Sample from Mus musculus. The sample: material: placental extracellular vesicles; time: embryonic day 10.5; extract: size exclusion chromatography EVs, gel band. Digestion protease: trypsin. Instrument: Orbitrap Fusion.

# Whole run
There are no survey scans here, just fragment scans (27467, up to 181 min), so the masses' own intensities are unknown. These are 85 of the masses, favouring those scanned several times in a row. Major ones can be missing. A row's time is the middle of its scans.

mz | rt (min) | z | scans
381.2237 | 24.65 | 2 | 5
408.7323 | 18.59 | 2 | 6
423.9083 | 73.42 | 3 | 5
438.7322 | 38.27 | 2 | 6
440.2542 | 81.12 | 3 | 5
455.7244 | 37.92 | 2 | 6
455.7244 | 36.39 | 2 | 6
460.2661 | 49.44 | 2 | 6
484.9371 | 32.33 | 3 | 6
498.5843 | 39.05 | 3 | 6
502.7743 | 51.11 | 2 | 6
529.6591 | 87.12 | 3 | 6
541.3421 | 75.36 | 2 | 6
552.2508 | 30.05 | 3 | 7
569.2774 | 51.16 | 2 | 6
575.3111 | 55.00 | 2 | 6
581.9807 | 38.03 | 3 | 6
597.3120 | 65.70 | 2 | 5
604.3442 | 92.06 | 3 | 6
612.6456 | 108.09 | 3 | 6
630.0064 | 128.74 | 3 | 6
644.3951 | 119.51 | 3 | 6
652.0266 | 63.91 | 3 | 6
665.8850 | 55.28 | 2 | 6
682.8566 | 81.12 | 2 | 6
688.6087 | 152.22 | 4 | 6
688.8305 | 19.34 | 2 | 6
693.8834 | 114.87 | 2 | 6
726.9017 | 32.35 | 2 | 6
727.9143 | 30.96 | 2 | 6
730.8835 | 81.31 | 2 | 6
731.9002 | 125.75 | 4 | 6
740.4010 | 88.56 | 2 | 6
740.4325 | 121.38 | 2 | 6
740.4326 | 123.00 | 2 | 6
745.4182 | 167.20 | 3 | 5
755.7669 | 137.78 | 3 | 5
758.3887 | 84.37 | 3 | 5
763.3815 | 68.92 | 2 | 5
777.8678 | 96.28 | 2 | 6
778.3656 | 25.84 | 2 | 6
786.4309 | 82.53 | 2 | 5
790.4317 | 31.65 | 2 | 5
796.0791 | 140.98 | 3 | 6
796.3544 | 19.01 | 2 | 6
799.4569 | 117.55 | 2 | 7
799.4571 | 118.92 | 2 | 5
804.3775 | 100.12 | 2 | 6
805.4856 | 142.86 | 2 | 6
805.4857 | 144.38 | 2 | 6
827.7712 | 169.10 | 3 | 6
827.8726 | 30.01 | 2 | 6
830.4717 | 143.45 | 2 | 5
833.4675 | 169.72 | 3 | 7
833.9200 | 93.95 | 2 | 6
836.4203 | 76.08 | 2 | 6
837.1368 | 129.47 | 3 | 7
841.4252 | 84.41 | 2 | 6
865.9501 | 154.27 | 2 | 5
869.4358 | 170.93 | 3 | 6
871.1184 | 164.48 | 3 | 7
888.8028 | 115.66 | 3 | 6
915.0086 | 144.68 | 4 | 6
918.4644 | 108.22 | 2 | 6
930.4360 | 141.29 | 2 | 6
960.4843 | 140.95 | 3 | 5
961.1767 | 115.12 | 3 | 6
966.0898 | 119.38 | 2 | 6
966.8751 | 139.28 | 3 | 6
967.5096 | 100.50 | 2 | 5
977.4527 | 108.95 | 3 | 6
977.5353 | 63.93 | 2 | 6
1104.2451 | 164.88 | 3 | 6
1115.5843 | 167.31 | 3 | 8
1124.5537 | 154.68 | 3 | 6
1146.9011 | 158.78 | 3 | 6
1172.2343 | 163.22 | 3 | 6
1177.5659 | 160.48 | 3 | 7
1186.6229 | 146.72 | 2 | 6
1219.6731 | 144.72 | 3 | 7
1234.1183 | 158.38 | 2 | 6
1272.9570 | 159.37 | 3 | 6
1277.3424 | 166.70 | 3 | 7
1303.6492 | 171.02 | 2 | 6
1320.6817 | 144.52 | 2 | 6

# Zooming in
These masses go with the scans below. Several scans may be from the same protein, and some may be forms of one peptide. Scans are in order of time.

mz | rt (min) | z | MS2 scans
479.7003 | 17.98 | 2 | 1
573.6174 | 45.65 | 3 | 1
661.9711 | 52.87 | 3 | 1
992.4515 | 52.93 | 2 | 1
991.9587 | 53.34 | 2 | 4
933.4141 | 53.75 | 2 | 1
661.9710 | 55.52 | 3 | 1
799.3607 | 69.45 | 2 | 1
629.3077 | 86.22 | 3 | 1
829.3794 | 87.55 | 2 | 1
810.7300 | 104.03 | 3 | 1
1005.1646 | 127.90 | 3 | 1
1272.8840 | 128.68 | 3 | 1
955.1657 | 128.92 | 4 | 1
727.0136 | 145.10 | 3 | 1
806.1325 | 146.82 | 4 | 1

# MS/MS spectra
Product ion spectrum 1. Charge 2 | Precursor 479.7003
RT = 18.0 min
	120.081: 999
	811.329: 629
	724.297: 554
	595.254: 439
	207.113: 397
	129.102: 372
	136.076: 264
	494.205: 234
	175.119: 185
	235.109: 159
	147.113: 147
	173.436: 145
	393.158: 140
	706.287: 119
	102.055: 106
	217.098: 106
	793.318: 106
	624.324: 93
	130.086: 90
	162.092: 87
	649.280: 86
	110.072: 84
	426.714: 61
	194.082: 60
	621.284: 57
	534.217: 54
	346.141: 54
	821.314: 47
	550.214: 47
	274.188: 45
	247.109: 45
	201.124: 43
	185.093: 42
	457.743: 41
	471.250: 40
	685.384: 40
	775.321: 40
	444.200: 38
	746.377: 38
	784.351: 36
Best hit: FSETTGC[+58.0055]R 90%
Peaks accounted for:
mz,ion
102.06,Imm-E
120.08,Imm-F
175.12,y1
207.11,a2
217.10,b2-H2O
235.11,b2
346.14,b3-H2O
393.16,y3
494.21,y4
595.25,y5
706.29,y6-H2O
724.30,y6
793.32,y7-H2O
811.33,y7

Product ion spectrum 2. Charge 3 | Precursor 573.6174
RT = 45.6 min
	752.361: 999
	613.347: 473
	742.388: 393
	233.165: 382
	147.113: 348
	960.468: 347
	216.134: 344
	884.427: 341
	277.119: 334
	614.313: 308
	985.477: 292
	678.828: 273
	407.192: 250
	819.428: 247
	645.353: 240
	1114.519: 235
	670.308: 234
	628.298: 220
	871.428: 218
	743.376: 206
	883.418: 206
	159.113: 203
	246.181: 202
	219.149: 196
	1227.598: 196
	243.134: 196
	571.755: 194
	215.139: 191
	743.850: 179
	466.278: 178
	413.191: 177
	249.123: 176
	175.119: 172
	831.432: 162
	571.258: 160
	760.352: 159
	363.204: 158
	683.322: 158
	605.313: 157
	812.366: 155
Best hit: SKFELENEEFYRK 99%
Peaks accounted for:
mz,ion
147.11,y1
215.14,int EL-CO
216.13,b2
243.13,int EL
249.12,int FE-CO
277.12,int FE
363.20,b3
466.28,y3
613.35,y4
614.31,y9^2
670.31,y10-NH3^2
678.83,y10^2
742.39,y5
743.85,y11-NH3^2
752.36,y11^2
871.43,y6
985.48,y7
1114.52,y8
1227.60,y9

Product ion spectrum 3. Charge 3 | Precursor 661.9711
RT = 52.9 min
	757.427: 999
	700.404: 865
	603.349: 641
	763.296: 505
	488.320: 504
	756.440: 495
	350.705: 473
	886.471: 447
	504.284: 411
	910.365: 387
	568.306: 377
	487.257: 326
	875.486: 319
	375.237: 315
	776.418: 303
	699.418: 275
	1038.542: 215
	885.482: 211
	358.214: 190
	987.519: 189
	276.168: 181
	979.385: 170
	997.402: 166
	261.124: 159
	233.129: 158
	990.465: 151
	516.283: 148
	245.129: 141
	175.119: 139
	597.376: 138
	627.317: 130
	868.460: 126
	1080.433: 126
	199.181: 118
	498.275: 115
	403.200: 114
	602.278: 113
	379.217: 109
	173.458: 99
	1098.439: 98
Best hit: AADKDTC[+58.0055]FSTEGPN[+0.9840]LVTR 90%
Peaks accounted for:
mz,ion
175.12,y1
276.17,y2
350.71,y6^2
358.21,y3-NH3
375.24,y3
379.22,y7^2
488.32,y4
602.28,b6
603.35,y5
700.40,y6
757.43,y7
763.30,b7
868.46,y8-H2O
886.47,y8
910.37,b8
979.39,b9-H2O
987.52,y9
997.40,b9
1080.43,b10-H2O
1098.44,b10

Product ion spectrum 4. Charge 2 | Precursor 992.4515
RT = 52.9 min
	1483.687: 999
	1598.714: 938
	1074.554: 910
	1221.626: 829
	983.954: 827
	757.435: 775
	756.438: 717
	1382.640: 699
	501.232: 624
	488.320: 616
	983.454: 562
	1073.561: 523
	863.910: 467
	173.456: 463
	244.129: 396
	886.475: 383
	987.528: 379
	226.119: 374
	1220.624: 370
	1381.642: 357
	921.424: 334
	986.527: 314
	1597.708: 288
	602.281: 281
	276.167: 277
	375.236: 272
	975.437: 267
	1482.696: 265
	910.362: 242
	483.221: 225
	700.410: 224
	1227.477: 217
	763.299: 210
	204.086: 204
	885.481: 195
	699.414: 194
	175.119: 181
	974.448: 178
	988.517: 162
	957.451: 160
The same neutral mass as scan 3, at another charge and at about the same time. Recurring here: scan 3's y1, y2, y3, y4, y6, y7, y8 and y9.
Best hit: AADKDTC[+58.0055]FSTEGPN[+0.9840]LVTR 90%
Peaks accounted for:
mz,ion
175.12,y1
244.13,int DK
276.17,y2
375.24,y3
483.22,b5-H2O
488.32,y4
501.23,b5
602.28,b6
700.41,y6
757.44,y7
763.30,b7
863.91,y15^2
886.48,y8
910.36,b8
921.42,y16^2
983.45,parent-H2O^2
983.95,parent-NH3^2
987.53,y9
988.52,y9 13C
1074.55,y10
1221.63,y11
1227.48,b11
1382.64,y12
1483.69,y13
1598.71,y14

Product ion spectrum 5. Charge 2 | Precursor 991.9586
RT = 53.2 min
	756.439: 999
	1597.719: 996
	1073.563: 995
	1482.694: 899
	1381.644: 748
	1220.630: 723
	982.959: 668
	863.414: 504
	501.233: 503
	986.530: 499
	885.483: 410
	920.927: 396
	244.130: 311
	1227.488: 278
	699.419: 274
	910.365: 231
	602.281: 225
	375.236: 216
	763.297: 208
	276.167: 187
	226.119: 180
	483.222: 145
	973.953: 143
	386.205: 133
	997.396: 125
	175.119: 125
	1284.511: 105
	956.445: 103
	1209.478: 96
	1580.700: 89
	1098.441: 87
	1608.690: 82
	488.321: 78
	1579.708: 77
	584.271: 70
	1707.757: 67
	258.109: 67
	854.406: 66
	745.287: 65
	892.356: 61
Compared with scan 4, the neutral mass is about 0.99 Da lighter. Recurring here: that scan's b6, b7, b8, b11, y1, y2, y3 and y4. Shifted by that mass: scan 4's y6 to 699.42, y7 to 756.44, y8 to 885.48, y9 to 986.53, y10 to 1073.56.
Best hit: AADKDTC[+58.0055]FSTEGPNLVTR 90%
Peaks accounted for:
mz,ion
175.12,y1
244.13,int DK
258.11,b3
276.17,y2
375.24,y3
386.21,b4
483.22,b5-H2O
488.32,y4
501.23,b5
584.27,b6-H2O
602.28,b6
699.42,y6
745.29,b7-H2O
756.44,y7
763.30,b7
863.41,y15^2
885.48,y8
892.36,b8-H2O
910.37,b8
920.93,y16^2
956.45,y17^2
982.96,parent-H2O^2
986.53,y9
997.40,b9
1073.56,y10
1098.44,b10
1209.48,b11-H2O
1220.63,y11
1227.49,b11
1284.51,b12
1381.64,y12
1482.69,y13
1579.71,y14-H2O
1580.70,y14-NH3
1597.72,y14
1608.69,b15
1707.76,b16

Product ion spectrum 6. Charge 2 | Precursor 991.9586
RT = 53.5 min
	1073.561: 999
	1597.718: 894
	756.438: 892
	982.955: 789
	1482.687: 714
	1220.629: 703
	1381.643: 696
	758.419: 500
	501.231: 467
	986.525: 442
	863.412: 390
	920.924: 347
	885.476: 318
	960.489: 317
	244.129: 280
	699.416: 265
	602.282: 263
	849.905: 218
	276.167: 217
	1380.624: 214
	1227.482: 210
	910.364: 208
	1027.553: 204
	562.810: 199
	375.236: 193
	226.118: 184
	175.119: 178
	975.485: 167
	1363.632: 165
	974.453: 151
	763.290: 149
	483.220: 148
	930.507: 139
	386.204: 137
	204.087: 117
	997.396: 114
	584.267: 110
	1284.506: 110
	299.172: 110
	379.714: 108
The same precursor as scan 5 and at about the same time. Shared peaks include that scan's y9, y10, y11, y12, y13, y14, y15^2 and y16^2.
Best hit: AADKDTC[+58.0055]FSTEGPNLVTR 90%
Peaks accounted for:
mz,ion
175.12,y1
244.13,int DK
276.17,y2
375.24,y3
386.20,b4
483.22,b5-H2O
501.23,b5
584.27,b6-H2O
602.28,b6
699.42,y6
756.44,y7
763.29,b7
863.41,y15^2
885.48,y8
910.36,b8
920.92,y16^2
982.96,parent-H2O^2
986.53,y9
997.40,b9
1073.56,y10
1220.63,y11
1227.48,b11
1284.51,b12
1363.63,y12-H2O
1381.64,y12
1482.69,y13
1597.72,y14

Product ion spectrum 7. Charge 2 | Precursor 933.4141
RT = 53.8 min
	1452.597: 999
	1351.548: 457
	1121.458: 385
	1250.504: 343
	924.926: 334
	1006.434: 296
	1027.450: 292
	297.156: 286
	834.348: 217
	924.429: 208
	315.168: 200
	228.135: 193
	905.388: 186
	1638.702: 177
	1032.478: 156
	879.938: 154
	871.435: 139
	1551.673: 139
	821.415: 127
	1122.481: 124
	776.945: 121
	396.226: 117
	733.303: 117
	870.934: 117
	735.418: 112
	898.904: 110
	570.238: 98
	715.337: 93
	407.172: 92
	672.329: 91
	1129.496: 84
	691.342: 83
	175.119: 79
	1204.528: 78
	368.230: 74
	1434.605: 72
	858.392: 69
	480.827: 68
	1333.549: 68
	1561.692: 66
Best hit: LNSVTTEDTATYYC[+58.0055]AR 90%
Peaks accounted for:
mz,ion
175.12,y1
228.14,b2
297.16,b3-H2O
315.17,b3
396.23,b4-H2O
407.17,y3
570.24,y4
733.30,y5
834.35,y6
905.39,y7
924.43,parent-H2O^2
924.93,parent-H2O^2 13C
1006.43,y8
1032.48,b10
1121.46,y9
1250.50,y10
1333.55,y11-H2O
1351.55,y11
1434.61,y12-H2O
1452.60,y12
1551.67,y13
1638.70,y14

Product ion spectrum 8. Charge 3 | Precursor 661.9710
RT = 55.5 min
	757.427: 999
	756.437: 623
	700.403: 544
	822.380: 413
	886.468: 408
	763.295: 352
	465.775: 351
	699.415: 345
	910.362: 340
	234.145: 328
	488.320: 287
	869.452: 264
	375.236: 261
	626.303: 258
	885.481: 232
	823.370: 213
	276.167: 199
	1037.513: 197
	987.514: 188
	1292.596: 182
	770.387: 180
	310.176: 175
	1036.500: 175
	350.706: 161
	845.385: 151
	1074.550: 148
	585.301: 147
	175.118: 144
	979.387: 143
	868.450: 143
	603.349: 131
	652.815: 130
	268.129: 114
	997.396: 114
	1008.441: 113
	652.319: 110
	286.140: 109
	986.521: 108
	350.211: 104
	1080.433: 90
The same precursor as scan 3, but 3 min later. The peaks in common include scan 3's y3, y4, y5, y6, y6^2, y7, y8 and y9.
Best hit: AADKDTC[+58.0055]FSTEGPN[+0.9840]LVTR 90%
Peaks accounted for:
mz,ion
175.12,y1
276.17,y2
350.71,y6^2
375.24,y3
488.32,y4
603.35,y5
700.40,y6
757.43,y7
763.30,b7
868.45,y8-H2O
869.45,y8-NH3
886.47,y8
910.36,b8
979.39,b9-H2O
987.51,y9
997.40,b9
1074.55,y10
1080.43,b10-H2O

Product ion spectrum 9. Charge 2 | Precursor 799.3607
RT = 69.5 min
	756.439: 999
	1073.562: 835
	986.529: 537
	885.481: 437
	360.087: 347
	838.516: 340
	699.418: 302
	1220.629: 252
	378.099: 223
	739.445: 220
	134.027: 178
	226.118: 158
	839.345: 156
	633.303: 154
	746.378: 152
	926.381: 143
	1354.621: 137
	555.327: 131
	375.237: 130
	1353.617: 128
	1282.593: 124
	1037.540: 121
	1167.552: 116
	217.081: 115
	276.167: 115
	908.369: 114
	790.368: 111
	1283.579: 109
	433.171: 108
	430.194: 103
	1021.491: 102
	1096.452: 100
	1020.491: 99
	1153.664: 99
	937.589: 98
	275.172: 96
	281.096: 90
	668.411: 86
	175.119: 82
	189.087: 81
Against scan 5, this peptide measures about 385.20 Da lighter. Recurring here: scan 5's y2, y3, y6, y7, y8, y9, y10 and y11. Shifted by that mass: that scan's b6 to 217.08 (b2 here), b7 to 378.10 (b3 here).
Best hit: DTC[+58.0055]FSTEGPNLVTR 90%
Peaks accounted for:
mz,ion
175.12,y1
189.09,a2
217.08,b2
276.17,y2
360.09,b3-H2O
375.24,y3
378.10,b3
699.42,y6
756.44,y7
885.48,y8
986.53,y9
1073.56,y10
1220.63,y11

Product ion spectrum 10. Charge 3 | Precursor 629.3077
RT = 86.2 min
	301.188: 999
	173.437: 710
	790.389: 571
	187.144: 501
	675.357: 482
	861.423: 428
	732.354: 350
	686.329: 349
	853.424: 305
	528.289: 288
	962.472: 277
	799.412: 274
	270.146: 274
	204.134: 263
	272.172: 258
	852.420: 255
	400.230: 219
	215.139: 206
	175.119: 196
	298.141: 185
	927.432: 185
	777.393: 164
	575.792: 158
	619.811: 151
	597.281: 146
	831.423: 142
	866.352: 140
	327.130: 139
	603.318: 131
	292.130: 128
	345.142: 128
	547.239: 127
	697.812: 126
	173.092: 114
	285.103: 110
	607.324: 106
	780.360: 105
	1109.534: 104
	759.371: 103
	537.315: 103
Best hit: TLYQAEAFTADFQQPR 99%
Peaks accounted for:
mz,ion
175.12,y1
187.14,a2
215.14,b2
272.17,y2
400.23,y3
528.29,y4
675.36,y5
759.37,b7-H2O
790.39,y6
861.42,y7
962.47,y8
1109.53,y9

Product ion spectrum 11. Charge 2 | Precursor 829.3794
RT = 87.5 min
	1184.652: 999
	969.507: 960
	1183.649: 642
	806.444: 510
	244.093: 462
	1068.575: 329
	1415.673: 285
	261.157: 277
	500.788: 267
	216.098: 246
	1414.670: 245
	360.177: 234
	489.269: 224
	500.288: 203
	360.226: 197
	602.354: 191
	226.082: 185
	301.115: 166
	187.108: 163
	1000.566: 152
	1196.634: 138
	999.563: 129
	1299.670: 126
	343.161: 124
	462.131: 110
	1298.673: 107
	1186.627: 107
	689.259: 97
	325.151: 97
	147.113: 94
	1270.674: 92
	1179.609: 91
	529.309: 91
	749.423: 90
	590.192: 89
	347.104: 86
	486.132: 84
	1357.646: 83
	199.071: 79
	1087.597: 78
Best hit: NEGC[+58.0055]QVYGFLEVNK 90%
Peaks accounted for:
mz,ion
147.11,y1
216.10,a2
226.08,b2-H2O
244.09,b2
261.16,y2
301.12,b3
325.15,int EVN-H2O
343.16,int EVN
347.10,int GC[+58.0055]Q
360.23,y3
462.13,b4
489.27,y4
590.19,b5
602.35,y5
689.26,b6
749.42,y6
806.44,y7
969.51,y8
1068.58,y9
1179.61,y10-NH3
1196.63,y10
1357.65,y11
1414.67,y12
1415.67,y12 13C

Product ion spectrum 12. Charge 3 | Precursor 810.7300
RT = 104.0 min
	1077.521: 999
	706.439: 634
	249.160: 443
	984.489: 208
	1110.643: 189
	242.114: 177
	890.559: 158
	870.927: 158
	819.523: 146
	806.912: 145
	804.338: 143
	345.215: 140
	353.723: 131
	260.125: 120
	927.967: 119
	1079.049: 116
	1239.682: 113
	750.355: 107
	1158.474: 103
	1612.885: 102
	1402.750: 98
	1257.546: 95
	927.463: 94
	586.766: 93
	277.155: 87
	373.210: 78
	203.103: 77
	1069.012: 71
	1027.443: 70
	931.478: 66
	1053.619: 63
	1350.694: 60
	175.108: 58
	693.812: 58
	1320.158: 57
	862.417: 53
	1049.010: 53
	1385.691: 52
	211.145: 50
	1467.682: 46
Best hit: YIGENLQLLVDRPDGTYC[+58.0055]FR 90%
Peaks accounted for:
mz,ion
249.16,a2
277.16,b2
586.77,y9^2
693.81,y11^2
750.36,y12^2
804.34,y6
862.42,y14-NH3^2
870.93,y14^2
927.46,y15^2
927.97,y15^2 13C
984.49,y16^2
1049.01,y17^2
1069.01,y18-NH3^2
1077.52,y18^2

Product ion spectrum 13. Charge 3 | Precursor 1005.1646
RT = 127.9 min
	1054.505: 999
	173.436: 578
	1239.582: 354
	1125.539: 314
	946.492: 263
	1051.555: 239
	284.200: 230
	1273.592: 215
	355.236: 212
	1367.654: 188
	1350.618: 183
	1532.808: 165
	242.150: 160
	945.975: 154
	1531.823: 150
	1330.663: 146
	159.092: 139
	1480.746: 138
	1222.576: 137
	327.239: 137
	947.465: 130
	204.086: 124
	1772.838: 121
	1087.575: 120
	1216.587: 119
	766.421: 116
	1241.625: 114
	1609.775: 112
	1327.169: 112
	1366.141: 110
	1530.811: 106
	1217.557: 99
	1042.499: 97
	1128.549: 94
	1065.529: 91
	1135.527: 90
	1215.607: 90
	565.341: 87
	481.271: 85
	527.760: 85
Best hit: LGLALNYSVFYYEIQNAPEQAC[+58.0055]HLAK 90%
Peaks accounted for:
mz,ion
242.15,int IQ
284.20,b3
327.24,a4
355.24,b4
527.76,y9^2
565.34,b6-NH3
1054.51,y9
1125.54,y10
1216.59,y20^2
1222.58,y11-NH3
1239.58,y11
1273.59,y21^2
1350.62,y12-NH3
1367.65,y12
1480.75,y13
1609.78,y14
1772.84,y15

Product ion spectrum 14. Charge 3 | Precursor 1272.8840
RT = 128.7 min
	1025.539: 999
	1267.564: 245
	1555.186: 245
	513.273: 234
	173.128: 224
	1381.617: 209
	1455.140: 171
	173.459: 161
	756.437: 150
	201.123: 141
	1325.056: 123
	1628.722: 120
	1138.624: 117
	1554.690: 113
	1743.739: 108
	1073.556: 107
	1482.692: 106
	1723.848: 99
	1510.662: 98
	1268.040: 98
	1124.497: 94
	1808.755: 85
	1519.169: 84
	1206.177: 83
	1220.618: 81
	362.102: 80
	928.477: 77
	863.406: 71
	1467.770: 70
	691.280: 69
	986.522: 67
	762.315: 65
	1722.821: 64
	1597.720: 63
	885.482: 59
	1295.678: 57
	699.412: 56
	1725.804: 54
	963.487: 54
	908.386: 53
Relative to scan 5, the neutral mass is about 1833.73 Da heavier. Recurring here: scan 5's y8, y9, y10, y11, y12, y13, y14 and y15^2.
Best hit: TVMDDFAQFLDTC[+58.0055]C[+58.0055]KAADKDTC[+58.0055]FSTEGPNLVTR 90%
Peaks accounted for:
mz,ion
173.13,a2
201.12,b2
362.10,int MDD
691.28,b6-H2O
699.41,y6
756.44,y7
762.32,b7-H2O
863.41,y15^2
885.48,y8
908.39,b8
986.52,y9
1073.56,y10
1206.18,y31^3
1220.62,y11
1267.56,y22^2
1325.06,y23^2
1381.62,y12
1455.14,y25^2
1482.69,y13
1510.66,y26-NH3^2
1519.17,y26^2
1554.69,y27^2
1555.19,y27^2 13C
1597.72,y14
1725.80,y15
1808.76,y31^2

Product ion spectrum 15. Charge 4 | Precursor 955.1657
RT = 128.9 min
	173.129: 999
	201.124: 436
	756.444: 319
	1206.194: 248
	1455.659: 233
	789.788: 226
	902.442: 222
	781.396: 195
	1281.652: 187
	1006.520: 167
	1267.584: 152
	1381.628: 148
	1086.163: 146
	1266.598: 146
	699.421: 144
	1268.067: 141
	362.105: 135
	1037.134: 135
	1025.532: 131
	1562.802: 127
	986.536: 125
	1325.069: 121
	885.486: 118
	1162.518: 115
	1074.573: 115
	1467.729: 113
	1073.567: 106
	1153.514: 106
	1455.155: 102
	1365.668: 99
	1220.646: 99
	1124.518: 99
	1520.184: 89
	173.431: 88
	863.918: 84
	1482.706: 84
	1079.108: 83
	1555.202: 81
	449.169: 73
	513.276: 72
Best hit: TVMDDFAQFLDTC[+58.0055]C[+58.0055]KAADKDTC[+58.0055]FSTEGPNLVTR at M+1 90%
Peaks accounted for:
mz,ion
173.13,a2
201.12,b2
362.11,int MDD
449.17,int DDFA
699.42,y6
756.44,y7
885.49,y8
986.54,y9
1073.57,y10
1074.57,y10 13C
1162.52,y30^3
1206.19,y31^3
1220.65,y11
1325.07,y23^2
1455.16,y25^2
1455.66,y25^2 13C
1482.71,y13

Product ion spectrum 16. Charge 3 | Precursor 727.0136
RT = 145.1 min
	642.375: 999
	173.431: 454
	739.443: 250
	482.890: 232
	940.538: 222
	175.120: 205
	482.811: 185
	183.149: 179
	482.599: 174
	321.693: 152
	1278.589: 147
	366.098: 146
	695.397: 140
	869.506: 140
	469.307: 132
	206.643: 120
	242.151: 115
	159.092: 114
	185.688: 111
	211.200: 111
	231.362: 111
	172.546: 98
Best hit: TASSWEEDWFANIPLAWR 60%
Peaks accounted for:
mz,ion
159.09,Imm-W
175.12,y1
321.69,y5^2
642.38,y5
869.51,y7
940.54,y8

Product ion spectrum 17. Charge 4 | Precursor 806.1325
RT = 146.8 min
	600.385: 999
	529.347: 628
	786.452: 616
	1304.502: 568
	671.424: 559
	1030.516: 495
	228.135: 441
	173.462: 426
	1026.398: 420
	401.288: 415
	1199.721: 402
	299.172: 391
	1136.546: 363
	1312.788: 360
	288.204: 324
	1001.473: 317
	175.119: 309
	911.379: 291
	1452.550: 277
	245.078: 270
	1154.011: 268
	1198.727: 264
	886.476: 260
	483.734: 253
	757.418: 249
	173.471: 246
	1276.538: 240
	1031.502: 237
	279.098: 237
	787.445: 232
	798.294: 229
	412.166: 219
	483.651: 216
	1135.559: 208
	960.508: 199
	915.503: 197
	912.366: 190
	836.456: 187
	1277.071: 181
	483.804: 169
Best hit: LC[+58.0055]HPC[+58.0055]QIDYDFVGKLETLDEDAAQLLR 90%
Peaks accounted for:
mz,ion
175.12,y1
245.08,int DE
279.10,int DY
288.20,y2
401.29,y3
412.17,b3
529.35,y4
600.39,y5
671.42,y6
786.45,y7
787.45,y7 13C
798.29,b6
836.46,y15^2
911.38,b7
915.50,y8
1026.40,b8
1030.52,y9
1031.50,y9 13C
1154.01,b19^2
1304.50,b10

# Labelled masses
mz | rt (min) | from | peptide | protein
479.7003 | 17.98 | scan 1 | FSETTGC[+58.0055]R | Asph
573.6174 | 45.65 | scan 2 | SKFELENEEFYRK | Chst12
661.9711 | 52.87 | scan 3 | AADKDTC[+58.0055]FSTEGPN[+0.9840]LVTR | Alb
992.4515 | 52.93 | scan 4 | AADKDTC[+58.0055]FSTEGPN[+0.9840]LVTR | Alb
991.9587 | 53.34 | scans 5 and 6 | AADKDTC[+58.0055]FSTEGPNLVTR | Alb
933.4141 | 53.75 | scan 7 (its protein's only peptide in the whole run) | LNSVTTEDTATYYC[+58.0055]AR | Ighv3-6 (or a close relative) (rests on one peptide)
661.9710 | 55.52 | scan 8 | AADKDTC[+58.0055]FSTEGPN[+0.9840]LVTR | Alb
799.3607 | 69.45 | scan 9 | DTC[+58.0055]FSTEGPNLVTR | Alb
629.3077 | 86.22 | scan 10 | TLYQAEAFTADFQQPR | Serpina3n
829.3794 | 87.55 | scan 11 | NEGC[+58.0055]QVYGFLEVNK | Ergic3
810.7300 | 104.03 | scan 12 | YIGENLQLLVDRPDGTYC[+58.0055]FR | Nip7
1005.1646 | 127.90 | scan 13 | LGLALNYSVFYYEIQNAPEQAC[+58.0055]HLAK | Ywhag
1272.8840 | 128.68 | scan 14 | TVMDDFAQFLDTC[+58.0055]C[+58.0055]KAADKDTC[+58.0055]FSTEGPNLVTR | Alb
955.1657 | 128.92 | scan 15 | TVMDDFAQFLDTC[+58.0055]C[+58.0055]KAADKDTC[+58.0055]FSTEGPNLVTR at M+1 | Alb
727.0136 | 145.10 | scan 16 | TASSWEEDWFANIPLAWR (uncertain) | Chst12, if the peptide is right
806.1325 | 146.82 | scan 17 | LC[+58.0055]HPC[+58.0055]QIDYDFVGKLETLDEDAAQLLR | Chst12

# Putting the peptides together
- Scans 2 and 17: 2 peptides of Carbohydrate sulfotransferase 12 (Chst12, Q99LL3). These scans cover residues 262-274 and 333-359 of its 419 residues. Scan 16 may belong here too.
- Scans 3, 4, 5, 6, 8, 9, 14 and 15: 3 peptides of Albumin (Alb, P07724). These scans cover residues 570-602 of its 608 residues.